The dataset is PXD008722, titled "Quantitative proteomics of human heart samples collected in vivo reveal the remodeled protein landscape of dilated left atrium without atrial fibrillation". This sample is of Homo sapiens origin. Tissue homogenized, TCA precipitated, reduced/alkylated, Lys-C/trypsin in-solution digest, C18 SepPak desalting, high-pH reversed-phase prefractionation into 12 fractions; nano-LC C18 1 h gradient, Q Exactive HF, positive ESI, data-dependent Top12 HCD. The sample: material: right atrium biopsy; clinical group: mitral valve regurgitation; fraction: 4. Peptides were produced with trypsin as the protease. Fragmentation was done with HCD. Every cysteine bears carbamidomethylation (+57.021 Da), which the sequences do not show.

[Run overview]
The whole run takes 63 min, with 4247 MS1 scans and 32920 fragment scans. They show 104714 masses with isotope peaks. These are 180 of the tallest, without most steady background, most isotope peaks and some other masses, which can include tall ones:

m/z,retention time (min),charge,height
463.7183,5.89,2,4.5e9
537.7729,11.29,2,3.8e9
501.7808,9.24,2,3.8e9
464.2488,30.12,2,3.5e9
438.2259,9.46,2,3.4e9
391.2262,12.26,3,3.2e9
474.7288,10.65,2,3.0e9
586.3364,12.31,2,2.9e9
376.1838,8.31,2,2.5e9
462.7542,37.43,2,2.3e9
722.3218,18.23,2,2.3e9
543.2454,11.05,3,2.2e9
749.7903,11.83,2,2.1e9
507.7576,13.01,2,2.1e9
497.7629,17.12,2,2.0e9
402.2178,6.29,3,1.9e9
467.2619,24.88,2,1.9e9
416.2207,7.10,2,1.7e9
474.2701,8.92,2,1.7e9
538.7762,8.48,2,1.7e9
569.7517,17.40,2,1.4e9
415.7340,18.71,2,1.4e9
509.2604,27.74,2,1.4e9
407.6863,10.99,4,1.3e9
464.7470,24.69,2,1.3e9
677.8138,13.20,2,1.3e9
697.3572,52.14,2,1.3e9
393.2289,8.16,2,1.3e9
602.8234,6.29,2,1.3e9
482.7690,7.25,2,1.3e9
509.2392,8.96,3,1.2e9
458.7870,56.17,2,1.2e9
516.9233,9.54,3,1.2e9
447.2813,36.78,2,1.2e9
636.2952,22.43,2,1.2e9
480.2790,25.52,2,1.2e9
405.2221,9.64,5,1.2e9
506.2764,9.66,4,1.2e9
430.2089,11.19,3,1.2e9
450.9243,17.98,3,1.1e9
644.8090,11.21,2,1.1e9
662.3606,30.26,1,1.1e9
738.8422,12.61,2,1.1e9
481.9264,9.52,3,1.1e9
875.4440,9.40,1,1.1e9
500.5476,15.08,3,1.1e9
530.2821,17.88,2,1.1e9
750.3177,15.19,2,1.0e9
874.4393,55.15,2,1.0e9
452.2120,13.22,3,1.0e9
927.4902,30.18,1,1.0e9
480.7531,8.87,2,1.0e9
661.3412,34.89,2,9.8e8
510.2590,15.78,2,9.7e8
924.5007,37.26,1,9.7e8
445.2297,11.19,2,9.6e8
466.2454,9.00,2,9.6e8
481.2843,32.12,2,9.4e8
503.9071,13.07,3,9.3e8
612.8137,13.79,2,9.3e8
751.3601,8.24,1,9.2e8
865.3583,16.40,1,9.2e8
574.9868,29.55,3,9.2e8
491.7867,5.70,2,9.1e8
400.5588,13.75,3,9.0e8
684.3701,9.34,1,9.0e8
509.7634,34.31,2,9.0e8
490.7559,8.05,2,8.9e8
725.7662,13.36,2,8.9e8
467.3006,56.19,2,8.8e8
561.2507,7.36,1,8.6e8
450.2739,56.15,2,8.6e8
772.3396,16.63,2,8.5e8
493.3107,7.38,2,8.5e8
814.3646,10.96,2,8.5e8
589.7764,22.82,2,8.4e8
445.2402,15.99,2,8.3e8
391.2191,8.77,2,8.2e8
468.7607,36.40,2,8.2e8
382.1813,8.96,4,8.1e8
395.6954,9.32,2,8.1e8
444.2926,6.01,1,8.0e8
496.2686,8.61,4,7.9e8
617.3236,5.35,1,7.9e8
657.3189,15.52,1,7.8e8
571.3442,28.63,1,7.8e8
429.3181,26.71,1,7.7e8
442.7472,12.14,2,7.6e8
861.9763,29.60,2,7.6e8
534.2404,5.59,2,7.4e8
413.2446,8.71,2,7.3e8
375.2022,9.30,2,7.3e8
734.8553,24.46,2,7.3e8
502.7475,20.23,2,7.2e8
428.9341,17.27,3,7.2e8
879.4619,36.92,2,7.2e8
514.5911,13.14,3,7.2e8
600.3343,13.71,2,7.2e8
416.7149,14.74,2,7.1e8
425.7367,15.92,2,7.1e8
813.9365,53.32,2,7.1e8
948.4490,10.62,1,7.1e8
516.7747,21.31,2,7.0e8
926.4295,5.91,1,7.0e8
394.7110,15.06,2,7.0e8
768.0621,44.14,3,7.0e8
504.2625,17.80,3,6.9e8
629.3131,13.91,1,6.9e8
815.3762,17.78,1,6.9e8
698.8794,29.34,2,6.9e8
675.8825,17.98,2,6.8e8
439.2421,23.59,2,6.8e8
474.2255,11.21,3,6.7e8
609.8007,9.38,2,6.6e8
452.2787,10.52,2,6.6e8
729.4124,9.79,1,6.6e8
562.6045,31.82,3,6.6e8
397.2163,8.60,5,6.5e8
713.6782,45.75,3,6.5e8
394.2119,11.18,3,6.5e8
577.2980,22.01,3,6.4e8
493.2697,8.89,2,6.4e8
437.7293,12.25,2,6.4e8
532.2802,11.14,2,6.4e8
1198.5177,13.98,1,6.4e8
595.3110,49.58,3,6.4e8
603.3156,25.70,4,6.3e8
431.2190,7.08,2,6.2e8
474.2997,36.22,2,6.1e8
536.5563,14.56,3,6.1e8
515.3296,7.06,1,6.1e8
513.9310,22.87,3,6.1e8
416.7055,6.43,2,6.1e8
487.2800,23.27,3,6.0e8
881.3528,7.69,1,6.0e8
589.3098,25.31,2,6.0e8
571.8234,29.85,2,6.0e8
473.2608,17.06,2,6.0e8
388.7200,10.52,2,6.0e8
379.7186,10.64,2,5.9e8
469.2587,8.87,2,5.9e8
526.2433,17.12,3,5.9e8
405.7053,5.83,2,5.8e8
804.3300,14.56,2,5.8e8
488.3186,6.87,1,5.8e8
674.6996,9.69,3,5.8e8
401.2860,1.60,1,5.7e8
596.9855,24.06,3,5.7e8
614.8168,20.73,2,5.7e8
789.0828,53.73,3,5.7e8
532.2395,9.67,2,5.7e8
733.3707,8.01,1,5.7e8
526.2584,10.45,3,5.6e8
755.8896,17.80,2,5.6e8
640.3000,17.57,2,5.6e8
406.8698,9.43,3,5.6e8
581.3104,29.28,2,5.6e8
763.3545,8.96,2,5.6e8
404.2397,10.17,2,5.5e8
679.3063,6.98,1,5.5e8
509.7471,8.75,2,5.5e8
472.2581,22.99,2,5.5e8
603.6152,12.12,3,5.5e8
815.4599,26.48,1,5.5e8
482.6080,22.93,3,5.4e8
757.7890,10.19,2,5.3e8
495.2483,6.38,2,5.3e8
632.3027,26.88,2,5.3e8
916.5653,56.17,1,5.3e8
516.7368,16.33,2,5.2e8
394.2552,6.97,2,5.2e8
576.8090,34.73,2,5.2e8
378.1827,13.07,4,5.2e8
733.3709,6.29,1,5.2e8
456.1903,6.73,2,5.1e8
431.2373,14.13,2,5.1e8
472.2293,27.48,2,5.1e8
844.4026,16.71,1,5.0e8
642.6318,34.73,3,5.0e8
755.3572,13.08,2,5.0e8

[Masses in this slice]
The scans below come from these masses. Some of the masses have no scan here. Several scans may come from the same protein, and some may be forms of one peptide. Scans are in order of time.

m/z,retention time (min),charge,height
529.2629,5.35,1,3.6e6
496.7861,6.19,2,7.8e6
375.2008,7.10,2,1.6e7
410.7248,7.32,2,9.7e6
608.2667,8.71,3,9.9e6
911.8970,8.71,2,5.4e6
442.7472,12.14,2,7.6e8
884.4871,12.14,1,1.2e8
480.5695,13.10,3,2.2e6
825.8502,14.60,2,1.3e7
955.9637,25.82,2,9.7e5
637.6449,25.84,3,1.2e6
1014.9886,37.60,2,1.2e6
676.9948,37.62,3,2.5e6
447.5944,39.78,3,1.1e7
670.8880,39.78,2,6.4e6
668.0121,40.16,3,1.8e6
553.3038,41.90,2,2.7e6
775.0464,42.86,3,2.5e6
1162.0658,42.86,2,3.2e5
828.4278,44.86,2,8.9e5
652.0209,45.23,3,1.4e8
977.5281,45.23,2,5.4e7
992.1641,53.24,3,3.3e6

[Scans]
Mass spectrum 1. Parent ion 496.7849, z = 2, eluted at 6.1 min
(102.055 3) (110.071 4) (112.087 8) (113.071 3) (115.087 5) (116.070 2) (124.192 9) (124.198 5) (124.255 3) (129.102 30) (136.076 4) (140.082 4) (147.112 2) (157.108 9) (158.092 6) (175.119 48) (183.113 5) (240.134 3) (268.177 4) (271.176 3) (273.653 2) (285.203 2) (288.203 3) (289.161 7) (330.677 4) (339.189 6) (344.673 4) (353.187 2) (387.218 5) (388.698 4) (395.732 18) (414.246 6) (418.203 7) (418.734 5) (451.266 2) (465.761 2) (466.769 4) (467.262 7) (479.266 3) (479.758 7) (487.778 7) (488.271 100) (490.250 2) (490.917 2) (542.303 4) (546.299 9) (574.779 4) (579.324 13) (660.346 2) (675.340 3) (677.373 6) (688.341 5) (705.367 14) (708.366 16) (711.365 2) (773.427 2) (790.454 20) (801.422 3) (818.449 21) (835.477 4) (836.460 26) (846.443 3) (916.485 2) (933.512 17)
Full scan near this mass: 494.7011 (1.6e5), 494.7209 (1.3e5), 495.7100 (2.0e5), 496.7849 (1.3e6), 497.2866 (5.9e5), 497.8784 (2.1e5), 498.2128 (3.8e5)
Best candidate: RKEQYIR
Est. probability: 99%
Competing matches: none found
Source protein: Nexilin (NEXN, Q0ZGT2)
Explained peaks:
(102.055 3) [E immonium] (110.071 4) [?] (112.087 8) [R-NH3 immonium] (113.071 3) [?] (115.087 5) [?] (116.070 2) [?] (124.192 9) [?] (124.198 5) [?] (124.255 3) [?] (129.102 30) [?] (136.076 4) [Y immonium] (140.082 4) [?] (147.112 2) [?] (157.108 9) [y1-H2O] (158.092 6) [y1-NH3] (175.119 48) [y1] (183.113 5) [?] (240.134 3) [?] (268.177 4) [b2-NH3] (271.176 3) [y2-NH3] (273.653 2) [?] (285.203 2) [b2] (288.203 3) [y2] (289.161 7) [?] (330.677 4) [?] (339.189 6) [?] (344.673 4) [b5-NH3(2+)] (353.187 2) [b5(2+)] (387.218 5) [?] (388.698 4) [?] (395.732 18) [?] (414.246 6) [b3] (418.203 7) [?] (418.734 5) [y6(2+)] (451.266 2) [y3] (465.761 2) [?] (466.769 4) [?] (467.262 7) [?] (479.266 3) [?] (479.758 7) [?] (487.778 7) [precursor-H2O(2+)] (488.271 100) [precursor-NH3(2+)] (490.250 2) [?] (490.917 2) [?] (542.303 4) [b4] (546.299 9) [?] (574.779 4) [?] (579.324 13) [y4] (660.346 2) [?] (675.340 3) [?] (677.373 6) [a5] (688.341 5) [b5-NH3] (705.367 14) [b5] (708.366 16) [y5] (711.365 2) [?] (773.427 2) [?] (790.454 20) [a6] (801.422 3) [b6-NH3] (818.449 21) [b6] (835.477 4) [?] (836.460 26) [y6] (846.443 3) [?] (916.485 2) [?] (933.512 17) [?]

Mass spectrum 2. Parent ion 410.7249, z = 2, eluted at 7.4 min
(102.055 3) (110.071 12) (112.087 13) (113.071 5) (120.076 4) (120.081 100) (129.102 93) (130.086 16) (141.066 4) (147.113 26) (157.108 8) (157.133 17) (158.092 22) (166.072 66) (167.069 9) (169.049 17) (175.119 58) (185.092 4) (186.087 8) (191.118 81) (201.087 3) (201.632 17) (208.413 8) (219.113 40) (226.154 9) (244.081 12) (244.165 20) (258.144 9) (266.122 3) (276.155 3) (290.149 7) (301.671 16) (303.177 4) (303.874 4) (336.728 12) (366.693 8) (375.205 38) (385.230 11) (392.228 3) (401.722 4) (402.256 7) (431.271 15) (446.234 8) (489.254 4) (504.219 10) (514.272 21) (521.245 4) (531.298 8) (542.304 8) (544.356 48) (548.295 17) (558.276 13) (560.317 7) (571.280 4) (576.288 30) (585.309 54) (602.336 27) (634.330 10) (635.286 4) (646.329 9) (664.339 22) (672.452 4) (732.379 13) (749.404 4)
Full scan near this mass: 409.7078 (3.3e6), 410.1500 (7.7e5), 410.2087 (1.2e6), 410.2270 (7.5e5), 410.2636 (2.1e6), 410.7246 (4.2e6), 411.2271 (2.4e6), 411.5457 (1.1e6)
Best candidate: AFAEARR
Est. probability: 99%
Competing matches: none found
Source protein: Nexilin (NEXN, Q0ZGT2)
Explained peaks:
(102.055 3) [E immonium] (110.071 12) [?] (112.087 13) [R-NH3 immonium] (113.071 5) [?] (120.076 4) [?] (120.081 100) [F immonium] (129.102 93) [?] (130.086 16) [?] (141.066 4) [?] (147.113 26) [?] (157.108 8) [y1-H2O] (157.133 17) [?] (158.092 22) [y1-NH3] (166.072 66) [?] (167.069 9) [?] (169.049 17) [?] (175.119 58) [y1] (185.092 4) [?] (186.087 8) [?] (191.118 81) [a2] (201.087 3) [int AE] (201.632 17) [?] (208.413 8) [?] (219.113 40) [b2] (226.154 9) [?] (244.081 12) [?] (244.165 20) [?] (258.144 9) [?] (266.122 3) [?] (276.155 3) [?] (290.149 7) [b3] (301.671 16) [y5(2+)] (303.177 4) [?] (303.874 4) [?] (336.728 12) [?] (366.693 8) [y6-NH3(2+)] (375.205 38) [y6(2+)] (385.230 11) [y3-NH3] (392.228 3) [?] (401.722 4) [precursor-H2O(2+)] (402.256 7) [y3] (431.271 15) [?] (446.234 8) [?] (489.254 4) [?] (504.219 10) [?] (514.272 21) [y4-NH3] (521.245 4) [?] (531.298 8) [y4] (542.304 8) [?] (544.356 48) [?] (548.295 17) [?] (558.276 13) [?] (560.317 7) [?] (571.280 4) [?] (576.288 30) [?] (585.309 54) [y5-NH3] (602.336 27) [y5] (634.330 10) [?] (635.286 4) [?] (646.329 9) [b6] (664.339 22) [?] (672.452 4) [?] (732.379 13) [y6-NH3] (749.404 4) [y6]

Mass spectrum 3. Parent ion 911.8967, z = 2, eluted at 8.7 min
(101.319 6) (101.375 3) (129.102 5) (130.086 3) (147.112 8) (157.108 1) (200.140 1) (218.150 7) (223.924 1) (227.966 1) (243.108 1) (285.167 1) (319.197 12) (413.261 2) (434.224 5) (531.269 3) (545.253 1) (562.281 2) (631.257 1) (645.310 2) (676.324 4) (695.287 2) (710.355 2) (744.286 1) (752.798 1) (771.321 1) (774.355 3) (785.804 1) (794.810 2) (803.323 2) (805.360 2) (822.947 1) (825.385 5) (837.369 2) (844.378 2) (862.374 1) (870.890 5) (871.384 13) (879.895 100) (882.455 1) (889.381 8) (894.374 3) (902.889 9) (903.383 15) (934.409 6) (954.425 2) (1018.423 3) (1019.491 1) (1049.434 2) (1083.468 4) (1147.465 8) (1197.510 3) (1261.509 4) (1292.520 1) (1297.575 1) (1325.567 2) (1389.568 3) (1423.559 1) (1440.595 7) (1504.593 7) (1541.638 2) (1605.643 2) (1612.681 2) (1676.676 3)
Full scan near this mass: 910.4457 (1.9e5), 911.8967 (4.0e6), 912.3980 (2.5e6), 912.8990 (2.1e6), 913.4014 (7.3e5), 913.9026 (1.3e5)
Best candidate: RQM[Oxidation]VNEDEENQDTAK
Est. probability: 99%
Competing matches: none found
Source protein: Nexilin (NEXN, Q0ZGT2)
Explained peaks:
(101.319 6) [?] (101.375 3) [?] (129.102 5) [y1-H2O] (130.086 3) [y1-NH3] (147.112 8) [y1] (157.108 1) [?] (200.140 1) [y2-H2O] (218.150 7) [y2] (223.924 1) [?] (227.966 1) [?] (243.108 1) [int NQ] (285.167 1) [b2] (319.197 12) [y3] (413.261 2) [?] (434.224 5) [y4] (531.269 3) [b4] (545.253 1) [y5-NH3] (562.281 2) [y5] (631.257 1) [b10(2+)] (645.310 2) [b5] (676.324 4) [y6] (695.287 2) [b11(2+)] (710.355 2) [b6-CH4SO] (744.286 1) [b12-NH3(2+)] (752.798 1) [b12(2+)] (771.321 1) [?] (774.355 3) [b6] (785.804 1) [?] (794.810 2) [b13-NH3(2+)] (803.323 2) [b13(2+)] (805.360 2) [y7] (822.947 1) [?] (825.385 5) [b7-CH4SO] (837.369 2) [?] (844.378 2) [?] (862.374 1) [?] (870.890 5) [?] (871.384 13) [?] (879.895 100) [precursor-CH4SO(2+)] (882.455 1) [?] (889.381 8) [b7] (894.374 3) [?] (902.889 9) [precursor-H2O(2+)] (903.383 15) [precursor-NH3(2+)] (934.409 6) [y8] (954.425 2) [b8-CH4SO] (1018.423 3) [b8] (1019.491 1) [?] (1049.434 2) [y9] (1083.468 4) [b9-CH4SO] (1147.465 8) [b9] (1197.510 3) [b10-CH4SO] (1261.509 4) [b10] (1292.520 1) [y11] (1297.575 1) [?] (1325.567 2) [b11-CH4SO] (1389.568 3) [b11] (1423.559 1) [?] (1440.595 7) [b12-CH4SO] (1504.593 7) [b12] (1541.638 2) [b13-CH4SO] (1605.643 2) [b13] (1612.681 2) [b14-CH4SO] (1676.676 3) [b14]

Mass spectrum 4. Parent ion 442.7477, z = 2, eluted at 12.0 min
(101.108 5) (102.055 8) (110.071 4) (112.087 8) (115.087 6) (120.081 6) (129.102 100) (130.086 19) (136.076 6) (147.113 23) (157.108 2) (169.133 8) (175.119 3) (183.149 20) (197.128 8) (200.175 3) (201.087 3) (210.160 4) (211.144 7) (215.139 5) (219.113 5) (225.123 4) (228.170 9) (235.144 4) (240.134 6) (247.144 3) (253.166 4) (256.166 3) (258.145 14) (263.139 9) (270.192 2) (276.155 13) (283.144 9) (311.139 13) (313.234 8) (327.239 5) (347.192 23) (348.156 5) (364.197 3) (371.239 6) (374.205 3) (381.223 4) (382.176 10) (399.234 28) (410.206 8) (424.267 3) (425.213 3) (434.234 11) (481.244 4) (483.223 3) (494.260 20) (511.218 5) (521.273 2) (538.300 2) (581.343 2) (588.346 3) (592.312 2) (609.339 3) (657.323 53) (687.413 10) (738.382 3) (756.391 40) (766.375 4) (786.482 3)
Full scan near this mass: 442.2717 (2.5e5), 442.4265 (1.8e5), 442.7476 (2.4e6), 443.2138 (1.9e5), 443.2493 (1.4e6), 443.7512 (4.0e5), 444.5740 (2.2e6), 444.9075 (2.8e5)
Best candidate: KVYFAEK
Est. probability: 99%
Competing matches: none found
Source protein: Cysteine-rich protein 2 (CRIP2, P52943)
Explained peaks:
(101.108 5) [a1] (102.055 8) [E immonium] (110.071 4) [?] (112.087 8) [?] (115.087 6) [?] (120.081 6) [F immonium] (129.102 100) [y1-H2O] (130.086 19) [y1-NH3] (136.076 6) [Y immonium] (147.113 23) [y1] (157.108 2) [?] (169.133 8) [?] (175.119 3) [?] (183.149 20) [?] (197.128 8) [?] (200.175 3) [a2] (201.087 3) [int AE] (210.160 4) [b2-H2O] (211.144 7) [b2-NH3] (215.139 5) [?] (219.113 5) [int FA] (225.123 4) [?] (228.170 9) [b2] (235.144 4) [int VY-CO] (240.134 6) [?] (247.144 3) [?] (253.166 4) [?] (256.166 3) [?] (258.145 14) [y2-H2O] (263.139 9) [int VY] (270.192 2) [?] (276.155 13) [y2] (283.144 9) [int YF-CO] (311.139 13) [int YF] (313.234 8) [?] (327.239 5) [?] (347.192 23) [y3] (348.156 5) [int FAE] (364.197 3) [?] (371.239 6) [?] (374.205 3) [b3-NH3] (381.223 4) [?] (382.176 10) [int YFA] (399.234 28) [?] (410.206 8) [int VYF] (424.267 3) [?] (425.213 3) [?] (434.234 11) [precursor-NH3(2+)] (481.244 4) [int VYFA] (483.223 3) [?] (494.260 20) [y4] (511.218 5) [int YFAE] (521.273 2) [b4-NH3] (538.300 2) [b4] (581.343 2) [a5] (588.346 3) [?] (592.312 2) [b5-NH3] (609.339 3) [b5] (657.323 53) [y5] (687.413 10) [?] (738.382 3) [b6] (756.391 40) [y6] (766.375 4) [?] (786.482 3) [?]

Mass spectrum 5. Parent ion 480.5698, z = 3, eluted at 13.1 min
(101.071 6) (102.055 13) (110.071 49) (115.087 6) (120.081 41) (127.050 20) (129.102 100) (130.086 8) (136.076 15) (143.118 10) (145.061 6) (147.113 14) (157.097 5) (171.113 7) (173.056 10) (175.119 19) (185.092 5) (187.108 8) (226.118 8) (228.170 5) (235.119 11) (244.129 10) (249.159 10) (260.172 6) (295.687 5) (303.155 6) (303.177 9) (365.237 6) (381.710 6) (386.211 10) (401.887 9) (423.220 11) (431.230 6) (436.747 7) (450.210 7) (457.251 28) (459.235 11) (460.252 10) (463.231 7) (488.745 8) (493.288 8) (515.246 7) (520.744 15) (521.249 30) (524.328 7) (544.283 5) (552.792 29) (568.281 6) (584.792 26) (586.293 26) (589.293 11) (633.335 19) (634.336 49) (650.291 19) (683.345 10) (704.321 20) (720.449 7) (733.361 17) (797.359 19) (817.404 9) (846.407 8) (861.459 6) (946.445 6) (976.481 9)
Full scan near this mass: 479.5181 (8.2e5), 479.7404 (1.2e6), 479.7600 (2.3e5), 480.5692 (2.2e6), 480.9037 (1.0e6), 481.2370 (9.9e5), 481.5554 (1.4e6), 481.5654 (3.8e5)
Best candidate: GDVKDKFEAM[Oxidation]QR
Est. probability: 99%
Competing matches: none found
Source protein: Nexilin (NEXN, Q0ZGT2)
Explained peaks:
(101.071 6) [Q immonium] (102.055 13) [E immonium] (110.071 49) [?] (115.087 6) [?] (120.081 41) [F immonium] (127.050 20) [?] (129.102 100) [?] (130.086 8) [?] (136.076 15) [?] (143.118 10) [?] (145.061 6) [a2] (147.113 14) [?] (157.097 5) [?] (171.113 7) [?] (173.056 10) [b2] (175.119 19) [y1] (185.092 5) [?] (187.108 8) [?] (226.118 8) [?] (228.170 5) [?] (235.119 11) [?] (244.129 10) [a3] (249.159 10) [?] (260.172 6) [?] (295.687 5) [?] (303.155 6) [?] (303.177 9) [y2] (365.237 6) [?] (381.710 6) [?] (386.211 10) [y3-CH4SO] (401.887 9) [?] (423.220 11) [y10(3+)] (431.230 6) [y7-CH4SO(2+)] (436.747 7) [?] (450.210 7) [y3] (457.251 28) [y4-CH4SO] (459.235 11) [precursor-CH4SO(3+)] (460.252 10) [?] (463.231 7) [y7(2+)] (488.745 8) [y8-CH4SO(2+)] (493.288 8) [?] (515.246 7) [b5] (520.744 15) [y8(2+)] (521.249 30) [y4] (524.328 7) [?] (544.283 5) [?] (552.792 29) [y9-CH4SO(2+)] (568.281 6) [?] (584.792 26) [y9(2+)] (586.293 26) [y5-CH4SO] (589.293 11) [?] (633.335 19) [?] (634.336 49) [?] (650.291 19) [y5] (683.345 10) [?] (704.321 20) [?] (720.449 7) [?] (733.361 17) [y6-CH4SO] (797.359 19) [y6] (817.404 9) [?] (846.407 8) [?] (861.459 6) [y7-CH4SO] (946.445 6) [?] (976.481 9) [y8-CH4SO]

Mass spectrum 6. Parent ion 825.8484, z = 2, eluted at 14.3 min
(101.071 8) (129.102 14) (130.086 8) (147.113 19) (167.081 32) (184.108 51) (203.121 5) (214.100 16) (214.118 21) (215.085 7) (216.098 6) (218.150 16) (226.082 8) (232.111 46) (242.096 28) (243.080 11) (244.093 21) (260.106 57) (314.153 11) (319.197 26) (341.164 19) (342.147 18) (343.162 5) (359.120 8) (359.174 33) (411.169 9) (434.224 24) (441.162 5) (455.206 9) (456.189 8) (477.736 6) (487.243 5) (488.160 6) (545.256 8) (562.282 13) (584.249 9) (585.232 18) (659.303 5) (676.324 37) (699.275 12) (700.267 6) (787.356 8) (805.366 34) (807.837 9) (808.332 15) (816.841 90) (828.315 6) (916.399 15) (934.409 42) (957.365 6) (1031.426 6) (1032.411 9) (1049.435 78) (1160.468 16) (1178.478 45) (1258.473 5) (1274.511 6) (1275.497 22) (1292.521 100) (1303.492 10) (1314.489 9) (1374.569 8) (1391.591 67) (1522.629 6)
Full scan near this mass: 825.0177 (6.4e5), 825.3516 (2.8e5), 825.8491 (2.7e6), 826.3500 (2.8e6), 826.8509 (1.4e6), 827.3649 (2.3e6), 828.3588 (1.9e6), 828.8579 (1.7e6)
Against scan 3, this peptide measures about 172.10 Da lighter. Recurring here: scan 3's y3, y4, y5, y6, y7, y8, y9 and y11. Shifted by that mass: scan 3's b4 to 359.174 (b3 here).
Best candidate: QMVNEDEENQDTAK
Est. probability: 99%
Competing matches: none found
Source protein: Nexilin (NEXN, Q0ZGT2)
Explained peaks:
(101.071 8) [a1] (129.102 14) [y1-H2O] (130.086 8) [y1-NH3] (147.113 19) [y1] (167.081 32) [?] (184.108 51) [?] (203.121 5) [?] (214.100 16) [?] (214.118 21) [int VN] (215.085 7) [?] (216.098 6) [int NE-CO] (218.150 16) [y2] (226.082 8) [int NE-H2O] (232.111 46) [a2] (242.096 28) [b2-H2O] (243.080 11) [b2-NH3] (244.093 21) [int NE] (260.106 57) [b2] (314.153 11) [?] (319.197 26) [y3] (341.164 19) [b3-H2O] (342.147 18) [b3-NH3] (343.162 5) [int VNE] (359.120 8) [int NED] (359.174 33) [b3] (411.169 9) [?] (434.224 24) [y4] (441.162 5) [?] (455.206 9) [b4-H2O] (456.189 8) [b4-NH3] (477.736 6) [?] (487.243 5) [?] (488.160 6) [int NEDE] (545.256 8) [y5-NH3] (562.282 13) [y5] (584.249 9) [b5-H2O] (585.232 18) [b5-NH3] (659.303 5) [y6-NH3] (676.324 37) [y6] (699.275 12) [b6-H2O] (700.267 6) [?] (787.356 8) [y7-H2O] (805.366 34) [y7] (807.837 9) [?] (808.332 15) [?] (816.841 90) [precursor-H2O(2+)] (828.315 6) [b7-H2O] (916.399 15) [y8-H2O] (934.409 42) [y8] (957.365 6) [b8-H2O] (1031.426 6) [y9-H2O] (1032.411 9) [y9-NH3] (1049.435 78) [y9] (1160.468 16) [y10-H2O] (1178.478 45) [y10] (1258.473 5) [?] (1274.511 6) [y11-H2O] (1275.497 22) [y11-NH3] (1292.521 100) [y11] (1303.492 10) [?] (1314.489 9) [b11-H2O] (1374.569 8) [y12-NH3] (1391.591 67) [y12] (1522.629 6) [y13]

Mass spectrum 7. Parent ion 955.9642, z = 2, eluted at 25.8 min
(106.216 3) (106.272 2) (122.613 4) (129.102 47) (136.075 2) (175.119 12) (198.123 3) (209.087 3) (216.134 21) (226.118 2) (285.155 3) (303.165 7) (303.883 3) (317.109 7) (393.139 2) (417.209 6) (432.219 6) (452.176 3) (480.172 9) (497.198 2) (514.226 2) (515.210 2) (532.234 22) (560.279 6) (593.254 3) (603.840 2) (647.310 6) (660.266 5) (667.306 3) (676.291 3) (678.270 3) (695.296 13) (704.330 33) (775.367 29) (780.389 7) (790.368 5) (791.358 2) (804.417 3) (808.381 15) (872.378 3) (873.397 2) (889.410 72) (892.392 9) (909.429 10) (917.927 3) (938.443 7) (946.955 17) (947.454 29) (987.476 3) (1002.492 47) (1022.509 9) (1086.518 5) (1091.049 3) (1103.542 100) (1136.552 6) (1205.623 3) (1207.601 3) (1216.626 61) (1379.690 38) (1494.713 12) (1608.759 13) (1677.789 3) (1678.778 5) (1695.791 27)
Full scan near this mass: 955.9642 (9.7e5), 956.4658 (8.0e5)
Best candidate: SKSNDYLTLNAGSQQER
Est. probability: 99%
Competing matches: none found
Source protein: Muscular LMNA-interacting protein (MLIP, Q5VWP3)
Explained peaks:
(106.216 3) [?] (106.272 2) [?] (122.613 4) [?] (129.102 47) [?] (136.075 2) [Y immonium] (175.119 12) [y1] (198.123 3) [b2-H2O] (209.087 3) [?] (216.134 21) [b2] (226.118 2) [?] (285.155 3) [b3-H2O] (303.165 7) [b3] (303.883 3) [?] (317.109 7) [int SND] (393.139 2) [int NDY] (417.209 6) [b4] (432.219 6) [y3] (452.176 3) [?] (480.172 9) [int SNDY] (497.198 2) [?] (514.226 2) [b5-H2O] (515.210 2) [b5-NH3] (532.234 22) [b5] (560.279 6) [y4] (593.254 3) [?] (603.840 2) [?] (647.310 6) [y5] (660.266 5) [?] (667.306 3) [a6] (676.291 3) [?] (678.270 3) [b6-NH3] (695.296 13) [b6] (704.330 33) [y6] (775.367 29) [y7] (780.389 7) [a7] (790.368 5) [b7-H2O] (791.358 2) [b7-NH3] (804.417 3) [?] (808.381 15) [b7] (872.378 3) [y8-NH3] (873.397 2) [?] (889.410 72) [y8] (892.392 9) [?] (909.429 10) [b8] (917.927 3) [?] (938.443 7) [?] (946.955 17) [precursor-H2O(2+)] (947.454 29) [precursor-NH3(2+)] (987.476 3) [?] (1002.492 47) [y9] (1022.509 9) [b9] (1086.518 5) [y10-NH3] (1091.049 3) [?] (1103.542 100) [y10] (1136.552 6) [b10] (1205.623 3) [?] (1207.601 3) [b11] (1216.626 61) [y11] (1379.690 38) [y12] (1494.713 12) [y13] (1608.759 13) [y14] (1677.789 3) [y15-H2O] (1678.778 5) [y15-H2O+i] (1695.791 27) [y15]

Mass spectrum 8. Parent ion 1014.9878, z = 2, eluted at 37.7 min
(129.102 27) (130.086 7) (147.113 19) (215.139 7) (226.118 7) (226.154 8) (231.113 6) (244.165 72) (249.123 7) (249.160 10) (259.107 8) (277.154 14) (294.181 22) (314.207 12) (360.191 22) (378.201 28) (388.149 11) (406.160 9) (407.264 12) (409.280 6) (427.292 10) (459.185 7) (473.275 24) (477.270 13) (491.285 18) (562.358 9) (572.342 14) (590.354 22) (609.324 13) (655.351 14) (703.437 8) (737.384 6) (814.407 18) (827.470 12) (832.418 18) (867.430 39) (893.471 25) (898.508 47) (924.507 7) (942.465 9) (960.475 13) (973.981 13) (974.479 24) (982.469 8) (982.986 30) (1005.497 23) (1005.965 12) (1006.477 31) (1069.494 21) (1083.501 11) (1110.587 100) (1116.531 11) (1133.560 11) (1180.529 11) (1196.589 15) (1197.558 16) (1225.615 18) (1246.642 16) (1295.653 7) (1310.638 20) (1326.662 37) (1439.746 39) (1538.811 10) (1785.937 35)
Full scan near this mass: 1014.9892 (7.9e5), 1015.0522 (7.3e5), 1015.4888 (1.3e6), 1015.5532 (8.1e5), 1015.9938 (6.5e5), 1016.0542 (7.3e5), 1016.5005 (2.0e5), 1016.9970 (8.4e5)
Best candidate: EFEANKLQGM[Oxidation]QQSDLFK
Est. probability: 99%
Competing matches: none found
Source protein: Muscular LMNA-interacting protein (MLIP, Q5VWP3)
Explained peaks:
(129.102 27) [y1-H2O] (130.086 7) [y1-NH3] (147.113 19) [y1] (215.139 7) [?] (226.118 7) [?] (226.154 8) [?] (231.113 6) [?] (244.165 72) [?] (249.123 7) [a2] (249.160 10) [?] (259.107 8) [b2-H2O] (277.154 14) [y2-NH3] (294.181 22) [y2] (314.207 12) [?] (360.191 22) [?] (378.201 28) [?] (388.149 11) [b3-H2O] (406.160 9) [b3] (407.264 12) [y3] (409.280 6) [?] (427.292 10) [?] (459.185 7) [b4-H2O] (473.275 24) [?] (477.270 13) [?] (491.285 18) [?] (562.358 9) [?] (572.342 14) [?] (590.354 22) [?] (609.324 13) [y5] (655.351 14) [?] (703.437 8) [?] (737.384 6) [y6] (814.407 18) [b7-H2O] (827.470 12) [?] (832.418 18) [b7] (867.430 39) [?] (893.471 25) [?] (898.508 47) [?] (924.507 7) [?] (942.465 9) [b8-H2O] (960.475 13) [b8] (973.981 13) [?] (974.479 24) [?] (982.469 8) [?] (982.986 30) [precursor-CH4SO(2+)] (1005.497 23) [y9-CH4SO] (1005.965 12) [?] (1006.477 31) [precursor-NH3(2+)] (1069.494 21) [y9] (1083.501 11) [?] (1110.587 100) [?] (1116.531 11) [?] (1133.560 11) [y10-CH4SO] (1180.529 11) [y10-NH3] (1196.589 15) [?] (1197.558 16) [y10] (1225.615 18) [?] (1246.642 16) [y11-CH4SO] (1295.653 7) [?] (1310.638 20) [y11] (1326.662 37) [?] (1439.746 39) [?] (1538.811 10) [?] (1785.937 35) [?]
Another precursor seems to contribute: LYTLVLTDPDAPSRKDPK [z=2] - y2 244.165, b3 378.201, b4 491.285, b5 590.354, b6 703.437, y7 827.470, y8 898.508, y10 1110.587, y11 1225.615, y12 1326.662, y13 1439.746, y14 1538.811, b16 1785.937

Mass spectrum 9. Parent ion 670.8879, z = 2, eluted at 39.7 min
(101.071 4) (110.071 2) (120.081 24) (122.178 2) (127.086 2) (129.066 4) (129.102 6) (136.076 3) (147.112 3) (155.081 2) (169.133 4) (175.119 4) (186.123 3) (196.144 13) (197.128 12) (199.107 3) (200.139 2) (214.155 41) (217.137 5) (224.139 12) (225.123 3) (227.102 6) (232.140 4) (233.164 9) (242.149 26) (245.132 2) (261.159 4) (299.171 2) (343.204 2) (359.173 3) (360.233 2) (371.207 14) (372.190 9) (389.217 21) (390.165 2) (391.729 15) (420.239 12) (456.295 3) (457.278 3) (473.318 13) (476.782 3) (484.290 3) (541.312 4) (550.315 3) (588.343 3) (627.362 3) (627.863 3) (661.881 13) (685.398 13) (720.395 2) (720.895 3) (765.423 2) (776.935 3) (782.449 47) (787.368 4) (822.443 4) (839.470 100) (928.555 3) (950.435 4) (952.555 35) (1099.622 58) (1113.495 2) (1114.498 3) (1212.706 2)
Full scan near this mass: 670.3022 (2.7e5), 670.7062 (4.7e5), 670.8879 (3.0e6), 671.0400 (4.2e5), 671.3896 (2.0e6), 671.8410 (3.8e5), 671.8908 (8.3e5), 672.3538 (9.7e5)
Best candidate: QIFIGPPDIKGR
Est. probability: 99%
Competing matches: none found
Source protein: Mitochondrial inner membrane m-AAA protease component AFG3L2 (AFG3L2, Q9Y4W6)
Explained peaks:
(101.071 4) [a1] (110.071 2) [?] (120.081 24) [F immonium] (122.178 2) [?] (127.086 2) [int GP-CO] (129.066 4) [?] (129.102 6) [?] (136.076 3) [?] (147.112 3) [?] (155.081 2) [int GP] (169.133 4) [?] (175.119 4) [y1] (186.123 3) [int KG] (196.144 13) [?] (197.128 12) [?] (199.107 3) [?] (200.139 2) [?] (214.155 41) [a2] (217.137 5) [?] (224.139 12) [b2-H2O] (225.123 3) [b2-NH3] (227.102 6) [?] (232.140 4) [y2] (233.164 9) [int IF-CO] (242.149 26) [b2] (245.132 2) [?] (261.159 4) [int IF] (299.171 2) [?] (343.204 2) [y6(2+)] (359.173 3) [?] (360.233 2) [y3] (371.207 14) [b3-H2O] (372.190 9) [b3-NH3] (389.217 21) [b3] (390.165 2) [?] (391.729 15) [y7(2+)] (420.239 12) [y8(2+)] (456.295 3) [y4-NH3] (457.278 3) [?] (473.318 13) [y4] (476.782 3) [y9(2+)] (484.290 3) [b4-H2O] (541.312 4) [b5-H2O] (550.315 3) [y10(2+)] (588.343 3) [y5] (627.362 3) [?] (627.863 3) [?] (661.881 13) [precursor-H2O(2+)] (685.398 13) [y6] (720.395 2) [?] (720.895 3) [?] (765.423 2) [y7-NH3] (776.935 3) [?] (782.449 47) [y7] (787.368 4) [?] (822.443 4) [y8-NH3] (839.470 100) [y8] (928.555 3) [?] (950.435 4) [?] (952.555 35) [y9] (1099.622 58) [y10] (1113.495 2) [?] (1114.498 3) [?] (1212.706 2) [y11]

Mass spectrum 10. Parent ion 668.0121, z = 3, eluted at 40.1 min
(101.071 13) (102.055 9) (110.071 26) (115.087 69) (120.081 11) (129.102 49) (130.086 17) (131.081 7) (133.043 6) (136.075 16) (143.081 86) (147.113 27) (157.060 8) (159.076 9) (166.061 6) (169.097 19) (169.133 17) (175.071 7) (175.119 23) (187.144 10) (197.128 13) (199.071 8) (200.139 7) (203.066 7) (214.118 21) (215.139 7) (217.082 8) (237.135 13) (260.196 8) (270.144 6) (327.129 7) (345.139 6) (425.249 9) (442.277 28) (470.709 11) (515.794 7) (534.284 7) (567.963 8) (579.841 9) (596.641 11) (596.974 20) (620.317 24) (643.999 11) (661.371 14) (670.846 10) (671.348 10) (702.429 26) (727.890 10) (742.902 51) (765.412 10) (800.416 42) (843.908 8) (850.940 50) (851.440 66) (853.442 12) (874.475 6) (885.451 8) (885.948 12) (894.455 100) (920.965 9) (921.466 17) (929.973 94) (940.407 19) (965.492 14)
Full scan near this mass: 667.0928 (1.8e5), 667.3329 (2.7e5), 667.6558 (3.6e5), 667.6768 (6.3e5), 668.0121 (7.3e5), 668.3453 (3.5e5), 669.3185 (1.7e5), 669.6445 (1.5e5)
Best candidate: AAASTDYYKRGDFIPGLR isolated at M+1
Est. probability: 99%
Competing matches: none found
Source protein: Pyruvate dehydrogenase E1 component subunit alpha, somatic form, mitochondrial (PDHA1, P08559)
Explained peaks:
(101.071 13) [?] (102.055 9) [?] (110.071 26) [?] (115.087 69) [a2] (120.081 11) [F immonium] (129.102 49) [?] (130.086 17) [?] (131.081 7) [int AS-CO] (133.043 6) [?] (136.075 16) [Y immonium] (143.081 86) [b2] (147.113 27) [?] (157.060 8) [?] (159.076 9) [int AS] (166.061 6) [?] (169.097 19) [?] (169.133 17) [?] (175.071 7) [?] (175.119 23) [y1] (187.144 10) [?] (197.128 13) [?] (199.071 8) [int TD-H2O] (200.139 7) [?] (203.066 7) [?] (214.118 21) [b3] (215.139 7) [?] (217.082 8) [int TD] (237.135 13) [?] (260.196 8) [?] (270.144 6) [?] (327.129 7) [?] (345.139 6) [?] (425.249 9) [y4-NH3] (442.277 28) [y4] (470.709 11) [?] (515.794 7) [y9(2+)] (534.284 7) [?] (567.963 8) [?] (579.841 9) [y10(2+)] (596.641 11) [y15(3+)] (596.974 20) [y15(3+)+i] (620.317 24) [y16(3+)] (643.999 11) [y17(3+)] (661.371 14) [y11(2+)] (670.846 10) [?] (671.348 10) [?] (702.429 26) [y6] (727.890 10) [?] (742.902 51) [y12(2+)] (765.412 10) [?] (800.416 42) [y13(2+)] (843.908 8) [?] (850.940 50) [y14(2+)] (851.440 66) [y14(2+)+i] (853.442 12) [?] (874.475 6) [y8] (885.451 8) [y15-H2O(2+)] (885.948 12) [y15-NH3(2+)] (894.455 100) [y15(2+)] (920.965 9) [y16-H2O(2+)] (921.466 17) [y16-NH3(2+)] (929.973 94) [y16(2+)] (940.407 19) [?] (965.492 14) [y17(2+)]

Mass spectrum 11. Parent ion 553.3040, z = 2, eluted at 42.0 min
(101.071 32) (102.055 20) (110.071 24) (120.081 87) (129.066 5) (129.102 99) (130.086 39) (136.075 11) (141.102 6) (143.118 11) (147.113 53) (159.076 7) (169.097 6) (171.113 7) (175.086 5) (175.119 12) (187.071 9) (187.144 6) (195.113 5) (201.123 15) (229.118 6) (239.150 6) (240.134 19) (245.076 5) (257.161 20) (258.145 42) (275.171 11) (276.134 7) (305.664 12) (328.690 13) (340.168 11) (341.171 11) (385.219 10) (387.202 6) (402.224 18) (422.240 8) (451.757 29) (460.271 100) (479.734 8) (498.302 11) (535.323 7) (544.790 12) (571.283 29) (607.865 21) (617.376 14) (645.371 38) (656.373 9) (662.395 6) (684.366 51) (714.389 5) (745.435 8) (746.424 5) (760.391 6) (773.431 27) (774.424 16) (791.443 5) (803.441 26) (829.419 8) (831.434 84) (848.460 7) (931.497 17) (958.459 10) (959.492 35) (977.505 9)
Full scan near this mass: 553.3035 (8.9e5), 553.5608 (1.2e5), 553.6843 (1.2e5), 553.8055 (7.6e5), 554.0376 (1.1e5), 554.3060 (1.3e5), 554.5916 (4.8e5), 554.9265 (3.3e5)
Best candidate: ADLRDLFQK
Est. probability: 99%
Competing matches: none found
Source protein: Carnitine O-palmitoyltransferase 1, muscle isoform (CPT1B, Q92523)
Explained peaks:
(101.071 32) [Q immonium] (102.055 20) [?] (110.071 24) [?] (120.081 87) [F immonium] (129.066 5) [?] (129.102 99) [y1-H2O] (130.086 39) [y1-NH3] (136.075 11) [?] (141.102 6) [?] (143.118 11) [?] (147.113 53) [y1] (159.076 7) [a2] (169.097 6) [?] (171.113 7) [?] (175.086 5) [?] (175.119 12) [?] (187.071 9) [b2] (187.144 6) [?] (195.113 5) [?] (201.123 15) [int DL-CO] (229.118 6) [int DL] (239.150 6) [?] (240.134 19) [?] (245.076 5) [?] (257.161 20) [y2-H2O] (258.145 42) [y2-NH3] (275.171 11) [y2] (276.134 7) [int FQ] (305.664 12) [?] (328.690 13) [?] (340.168 11) [?] (341.171 11) [?] (385.219 10) [int DLR] (387.202 6) [?] (402.224 18) [?] (422.240 8) [y3] (451.757 29) [y7-NH3(2+)] (460.271 100) [y7(2+)] (479.734 8) [?] (498.302 11) [int LRDL] (535.323 7) [y4] (544.790 12) [precursor-NH3(2+)] (571.283 29) [b5] (607.865 21) [?] (617.376 14) [?] (645.371 38) [?] (656.373 9) [a6] (662.395 6) [?] (684.366 51) [b6] (714.389 5) [?] (745.435 8) [?] (746.424 5) [?] (760.391 6) [?] (773.431 27) [?] (774.424 16) [?] (791.443 5) [?] (803.441 26) [a7] (829.419 8) [?] (831.434 84) [b7] (848.460 7) [?] (931.497 17) [a8] (958.459 10) [?] (959.492 35) [b8] (977.505 9) [?]

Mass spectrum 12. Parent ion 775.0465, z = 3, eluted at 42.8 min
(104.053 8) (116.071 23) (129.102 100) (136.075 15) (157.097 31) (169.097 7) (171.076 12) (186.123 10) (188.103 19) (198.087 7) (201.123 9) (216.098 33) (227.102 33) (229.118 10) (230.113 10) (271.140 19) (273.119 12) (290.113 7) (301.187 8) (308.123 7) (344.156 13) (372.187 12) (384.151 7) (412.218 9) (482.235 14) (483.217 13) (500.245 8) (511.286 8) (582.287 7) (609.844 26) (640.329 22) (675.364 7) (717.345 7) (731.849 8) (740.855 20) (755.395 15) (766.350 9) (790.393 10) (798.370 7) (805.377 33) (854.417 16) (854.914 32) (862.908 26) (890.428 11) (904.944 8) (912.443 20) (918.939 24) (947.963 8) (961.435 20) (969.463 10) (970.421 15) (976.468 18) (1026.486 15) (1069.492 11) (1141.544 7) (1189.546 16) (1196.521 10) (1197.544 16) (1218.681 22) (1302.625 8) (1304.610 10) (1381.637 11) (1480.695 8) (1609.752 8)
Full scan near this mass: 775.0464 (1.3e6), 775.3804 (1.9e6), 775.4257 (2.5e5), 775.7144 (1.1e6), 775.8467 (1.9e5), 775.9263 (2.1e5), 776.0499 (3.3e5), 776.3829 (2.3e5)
Best candidate: GVNTGAVGSYIYDRDPEGKVQ[Deamidated]P
Est. probability: 85%
Competing matches: none found
Source protein: Cysteine-rich protein 2 (CRIP2, P52943)
Explained peaks:
(104.053 8) [?] (116.071 23) [y1] (129.102 100) [a2] (136.075 15) [Y immonium] (157.097 31) [b2] (169.097 7) [?] (171.076 12) [?] (186.123 10) [?] (188.103 19) [?] (198.087 7) [?] (201.123 9) [?] (216.098 33) [?] (227.102 33) [y2-H2O] (229.118 10) [?] (230.113 10) [int TGA] (271.140 19) [b3] (273.119 12) [int NTG] (290.113 7) [int GSY-H2O] (301.187 8) [?] (308.123 7) [int GSY] (344.156 13) [int NTGA] (372.187 12) [b4] (384.151 7) [?] (412.218 9) [int PEGK] (482.235 14) [b6-H2O] (483.217 13) [b6-NH3] (500.245 8) [b6] (511.286 8) [int PEGKV] (582.287 7) [b7-NH3] (609.844 26) [?] (640.329 22) [y6-H2O] (675.364 7) [?] (717.345 7) [?] (731.849 8) [?] (740.855 20) [?] (755.395 15) [y7] (766.350 9) [?] (790.393 10) [?] (798.370 7) [?] (805.377 33) [?] (854.417 16) [?] (854.914 32) [?] (862.908 26) [y15(2+)] (890.428 11) [?] (904.944 8) [?] (912.443 20) [y16(2+)] (918.939 24) [?] (947.963 8) [y17(2+)] (961.435 20) [?] (969.463 10) [?] (970.421 15) [?] (976.468 18) [y18(2+)] (1026.486 15) [?] (1069.492 11) [?] (1141.544 7) [y10] (1189.546 16) [?] (1196.521 10) [?] (1197.544 16) [?] (1218.681 22) [?] (1302.625 8) [?] (1304.610 10) [y11] (1381.637 11) [?] (1480.695 8) [?] (1609.752 8) [?]

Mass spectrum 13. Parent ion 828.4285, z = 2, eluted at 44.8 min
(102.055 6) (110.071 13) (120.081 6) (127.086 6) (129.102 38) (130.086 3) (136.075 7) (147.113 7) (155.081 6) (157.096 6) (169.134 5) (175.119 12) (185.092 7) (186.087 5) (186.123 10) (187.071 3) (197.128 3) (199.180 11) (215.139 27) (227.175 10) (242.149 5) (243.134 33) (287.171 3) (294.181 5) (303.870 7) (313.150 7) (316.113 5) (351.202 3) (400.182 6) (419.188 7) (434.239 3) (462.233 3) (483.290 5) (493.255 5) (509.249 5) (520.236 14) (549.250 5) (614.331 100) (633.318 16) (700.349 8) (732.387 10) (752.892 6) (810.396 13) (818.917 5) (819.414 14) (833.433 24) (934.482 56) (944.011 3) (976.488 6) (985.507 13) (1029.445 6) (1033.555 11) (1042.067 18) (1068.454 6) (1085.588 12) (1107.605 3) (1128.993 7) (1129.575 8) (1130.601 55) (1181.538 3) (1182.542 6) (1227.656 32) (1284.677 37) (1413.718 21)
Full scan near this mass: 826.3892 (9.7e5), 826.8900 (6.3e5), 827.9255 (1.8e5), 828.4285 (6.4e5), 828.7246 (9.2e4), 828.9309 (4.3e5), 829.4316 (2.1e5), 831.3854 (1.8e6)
Best candidate: LEEGPPVTTVLTRED
Est. probability: 99%
Competing matches: none found
Source protein: Pyruvate dehydrogenase E1 component subunit alpha, somatic form, mitochondrial (PDHA1, P08559)
Explained peaks:
(102.055 6) [E immonium] (110.071 13) [?] (120.081 6) [?] (127.086 6) [int GP-CO] (129.102 38) [?] (130.086 3) [?] (136.075 7) [?] (147.113 7) [?] (155.081 6) [int GP] (157.096 6) [?] (169.134 5) [int PV-CO] (175.119 12) [?] (185.092 7) [?] (186.087 5) [?] (186.123 10) [?] (187.071 3) [int EG] (197.128 3) [int PV] (199.180 11) [?] (215.139 27) [a2] (227.175 10) [?] (242.149 5) [?] (243.134 33) [b2] (287.171 3) [?] (294.181 5) [int PPV] (303.870 7) [?] (313.150 7) [?] (316.113 5) [int EEG] (351.202 3) [int GPPV] (400.182 6) [?] (419.188 7) [y3] (434.239 3) [?] (462.233 3) [?] (483.290 5) [?] (493.255 5) [?] (509.249 5) [?] (520.236 14) [y4] (549.250 5) [?] (614.331 100) [y11(2+)] (633.318 16) [y5] (700.349 8) [?] (732.387 10) [y6] (752.892 6) [?] (810.396 13) [?] (818.917 5) [?] (819.414 14) [precursor-H2O(2+)] (833.433 24) [y7] (934.482 56) [y8] (944.011 3) [?] (976.488 6) [?] (985.507 13) [?] (1029.445 6) [?] (1033.555 11) [y9] (1042.067 18) [?] (1068.454 6) [?] (1085.588 12) [?] (1107.605 3) [?] (1128.993 7) [?] (1129.575 8) [?] (1130.601 55) [y10] (1181.538 3) [?] (1182.542 6) [?] (1227.656 32) [y11] (1284.677 37) [y12] (1413.718 21) [y13]

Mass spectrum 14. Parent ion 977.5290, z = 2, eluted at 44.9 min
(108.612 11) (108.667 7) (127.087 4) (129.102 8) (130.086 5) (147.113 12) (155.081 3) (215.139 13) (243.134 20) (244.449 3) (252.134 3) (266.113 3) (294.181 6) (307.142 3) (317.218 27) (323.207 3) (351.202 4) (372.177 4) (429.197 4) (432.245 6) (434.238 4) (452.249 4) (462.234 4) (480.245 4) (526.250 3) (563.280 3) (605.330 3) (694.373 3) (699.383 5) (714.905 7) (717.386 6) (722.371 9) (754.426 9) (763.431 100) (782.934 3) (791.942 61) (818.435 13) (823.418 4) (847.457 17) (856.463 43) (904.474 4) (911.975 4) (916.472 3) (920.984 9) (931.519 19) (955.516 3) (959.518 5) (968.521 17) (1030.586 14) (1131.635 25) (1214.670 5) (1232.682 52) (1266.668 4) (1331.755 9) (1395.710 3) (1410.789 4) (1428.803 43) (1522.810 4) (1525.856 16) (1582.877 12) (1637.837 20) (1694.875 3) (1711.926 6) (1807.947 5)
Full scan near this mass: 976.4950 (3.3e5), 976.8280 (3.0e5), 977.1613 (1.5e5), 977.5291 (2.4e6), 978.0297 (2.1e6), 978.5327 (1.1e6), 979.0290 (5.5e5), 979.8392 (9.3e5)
Against scan 13, the neutral mass is about 298.20 Da heavier. Recurring here: that scan's b2. Moved by the same mass: scan 13's y3 to 717.386 (y6 here), y4 to 818.435 (y7 here), y5 to 931.519 (y8 here), y6 to 1030.586 (y9 here), y7 to 1131.635 (y10 here).
Best candidate: LEEGPPVTTVLTREDGLK
Est. probability: 99%
Competing matches: none found
Source protein: Pyruvate dehydrogenase E1 component subunit alpha, somatic form, mitochondrial (PDHA1, P08559)
Explained peaks:
(108.612 11) [?] (108.667 7) [?] (127.087 4) [int GP-CO] (129.102 8) [y1-H2O] (130.086 5) [y1-NH3] (147.113 12) [y1] (155.081 3) [int GP] (215.139 13) [a2] (243.134 20) [b2] (244.449 3) [?] (252.134 3) [int GPP] (266.113 3) [?] (294.181 6) [int PPV] (307.142 3) [?] (317.218 27) [y3] (323.207 3) [?] (351.202 4) [int GPPV] (372.177 4) [b3] (429.197 4) [b4] (432.245 6) [y4] (434.238 4) [?] (452.249 4) [?] (462.234 4) [?] (480.245 4) [?] (526.250 3) [b5] (563.280 3) [?] (605.330 3) [?] (694.373 3) [a7] (699.383 5) [y6-H2O] (714.905 7) [y13(2+)] (717.386 6) [y6] (722.371 9) [b7] (754.426 9) [y14-H2O(2+)] (763.431 100) [y14(2+)] (782.934 3) [y15-H2O(2+)] (791.942 61) [y15(2+)] (818.435 13) [y7] (823.418 4) [b8] (847.457 17) [y16-H2O(2+)] (856.463 43) [y16(2+)] (904.474 4) [b17(2+)] (911.975 4) [y17-H2O(2+)] (916.472 3) [?] (920.984 9) [y17(2+)] (931.519 19) [y8] (955.516 3) [?] (959.518 5) [?] (968.521 17) [precursor-H2O(2+)] (1030.586 14) [y9] (1131.635 25) [y10] (1214.670 5) [y11-H2O] (1232.682 52) [y11] (1266.668 4) [?] (1331.755 9) [y12] (1395.710 3) [?] (1410.789 4) [y13-H2O] (1428.803 43) [y13] (1522.810 4) [b14] (1525.856 16) [y14] (1582.877 12) [y15] (1637.837 20) [b15] (1694.875 3) [?] (1711.926 6) [y16] (1807.947 5) [b17]

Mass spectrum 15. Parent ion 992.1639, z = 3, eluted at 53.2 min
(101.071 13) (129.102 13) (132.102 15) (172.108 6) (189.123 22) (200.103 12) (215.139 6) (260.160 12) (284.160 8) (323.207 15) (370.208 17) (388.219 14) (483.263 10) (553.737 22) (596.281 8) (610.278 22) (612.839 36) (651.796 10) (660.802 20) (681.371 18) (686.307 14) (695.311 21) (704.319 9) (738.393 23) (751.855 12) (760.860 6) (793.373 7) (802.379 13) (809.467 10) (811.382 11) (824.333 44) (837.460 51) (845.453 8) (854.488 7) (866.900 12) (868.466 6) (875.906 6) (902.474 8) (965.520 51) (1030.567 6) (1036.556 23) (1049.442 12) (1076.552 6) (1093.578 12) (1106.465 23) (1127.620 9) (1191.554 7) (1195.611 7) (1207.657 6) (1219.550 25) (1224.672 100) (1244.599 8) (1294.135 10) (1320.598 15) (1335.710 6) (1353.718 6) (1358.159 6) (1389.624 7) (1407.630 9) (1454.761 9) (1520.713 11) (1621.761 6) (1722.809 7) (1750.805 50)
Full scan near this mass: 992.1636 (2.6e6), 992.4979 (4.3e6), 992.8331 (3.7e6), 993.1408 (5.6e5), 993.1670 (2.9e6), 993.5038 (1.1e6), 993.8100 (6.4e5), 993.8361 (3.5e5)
Best candidate: SGRFSCEPAGGLTSLTEPPKGPGFGVQAGL
Est. probability: 99%
Competing matches: none found
Source protein: NADH dehydrogenase [ubiquinone] flavoprotein 2, mitochondrial (NDUFV2, P19404)
Explained peaks:
(101.071 13) [Q immonium] (129.102 13) [?] (132.102 15) [y1] (172.108 6) [int QA-CO] (189.123 22) [y2] (200.103 12) [int QA] (215.139 6) [int LT] (260.160 12) [y3] (284.160 8) [?] (323.207 15) [int PPK] (370.208 17) [y4-H2O] (388.219 14) [y4] (483.263 10) [?] (553.737 22) [b11(2+)] (596.281 8) [?] (610.278 22) [b12(2+)] (612.839 36) [y13(2+)] (651.796 10) [b13-H2O(2+)] (660.802 20) [b13(2+)] (681.371 18) [?] (686.307 14) [?] (695.311 21) [b14-H2O(2+)] (704.319 9) [b14(2+)] (738.393 23) [?] (751.855 12) [b15-H2O(2+)] (760.860 6) [b15(2+)] (793.373 7) [?] (802.379 13) [b16-H2O(2+)] (809.467 10) [?] (811.382 11) [b16(2+)] (824.333 44) [b7] (837.460 51) [?] (845.453 8) [y9] (854.488 7) [?] (866.900 12) [b17-H2O(2+)] (868.466 6) [?] (875.906 6) [b17(2+)] (902.474 8) [y10] (965.520 51) [?] (1030.567 6) [y11] (1036.556 23) [?] (1049.442 12) [b10] (1076.552 6) [?] (1093.578 12) [?] (1106.465 23) [b11] (1127.620 9) [y12] (1191.554 7) [a12] (1195.611 7) [?] (1207.657 6) [?] (1219.550 25) [b12] (1224.672 100) [y13] (1244.599 8) [b25(2+)] (1294.135 10) [b26(2+)] (1320.598 15) [b13] (1335.710 6) [y14-H2O] (1353.718 6) [y14] (1358.159 6) [b27(2+)] (1389.624 7) [b14-H2O] (1407.630 9) [b14] (1454.761 9) [y15] (1520.713 11) [b15] (1621.761 6) [b16] (1722.809 7) [a17] (1750.805 50) [b17]

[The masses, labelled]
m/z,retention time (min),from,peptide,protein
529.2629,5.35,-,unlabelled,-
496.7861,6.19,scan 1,RKEQYIR,NEXN
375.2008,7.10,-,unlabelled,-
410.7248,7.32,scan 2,AFAEARR,NEXN
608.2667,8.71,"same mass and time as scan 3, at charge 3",RQM[Oxidation]VNEDEENQDTAK,NEXN
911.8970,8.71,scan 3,RQM[Oxidation]VNEDEENQDTAK,NEXN
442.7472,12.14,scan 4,KVYFAEK,CRIP2
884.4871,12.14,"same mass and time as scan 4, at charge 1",KVYFAEK,CRIP2
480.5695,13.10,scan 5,GDVKDKFEAM[Oxidation]QR,NEXN
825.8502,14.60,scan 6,QMVNEDEENQDTAK,NEXN
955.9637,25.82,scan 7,SKSNDYLTLNAGSQQER,MLIP
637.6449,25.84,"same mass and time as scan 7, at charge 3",SKSNDYLTLNAGSQQER,MLIP
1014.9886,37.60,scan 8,EFEANKLQGM[Oxidation]QQSDLFK,MLIP
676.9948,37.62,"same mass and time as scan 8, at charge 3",EFEANKLQGM[Oxidation]QQSDLFK,MLIP
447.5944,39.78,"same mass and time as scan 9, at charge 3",QIFIGPPDIKGR,AFG3L2
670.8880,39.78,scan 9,QIFIGPPDIKGR,AFG3L2
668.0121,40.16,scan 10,AAASTDYYKRGDFIPGLR isolated at M+1,PDHA1
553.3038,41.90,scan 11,ADLRDLFQK,CPT1B
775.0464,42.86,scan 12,GVNTGAVGSYIYDRDPEGKVQ[Deamidated]P,CRIP2
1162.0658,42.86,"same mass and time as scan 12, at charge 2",GVNTGAVGSYIYDRDPEGKVQ[Deamidated]P,CRIP2
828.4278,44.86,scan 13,LEEGPPVTTVLTRED,PDHA1
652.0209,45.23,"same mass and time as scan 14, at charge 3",LEEGPPVTTVLTREDGLK,PDHA1
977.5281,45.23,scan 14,LEEGPPVTTVLTREDGLK,PDHA1
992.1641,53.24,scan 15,SGRFSCEPAGGLTSLTEPPKGPGFGVQAGL,NDUFV2

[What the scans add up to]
- Scans 1, 2, 3, 5 and 6: 5 peptides of Nexilin (NEXN, Q0ZGT2). These scans cover residues 29-40, 57-63, 286-300 and 343-349 of its 675 residues.
- Scans 4 and 12: 2 peptides of Cysteine-rich protein 2 (CRIP2, P52943). These scans cover residues 132-138 and 187-208 of its 208 residues.
- Scans 7 and 8: 2 peptides of Muscular LMNA-interacting protein (MLIP, Q5VWP3). These scans cover residues 85-101 and 121-137 of its 993 residues.
- Scans 10, 13 and 14: 3 peptides of Pyruvate dehydrogenase E1 component subunit alpha, somatic form, mitochondrial (PDHA1, P08559). These scans cover residues 46-63 and 236-253 of its 390 residues.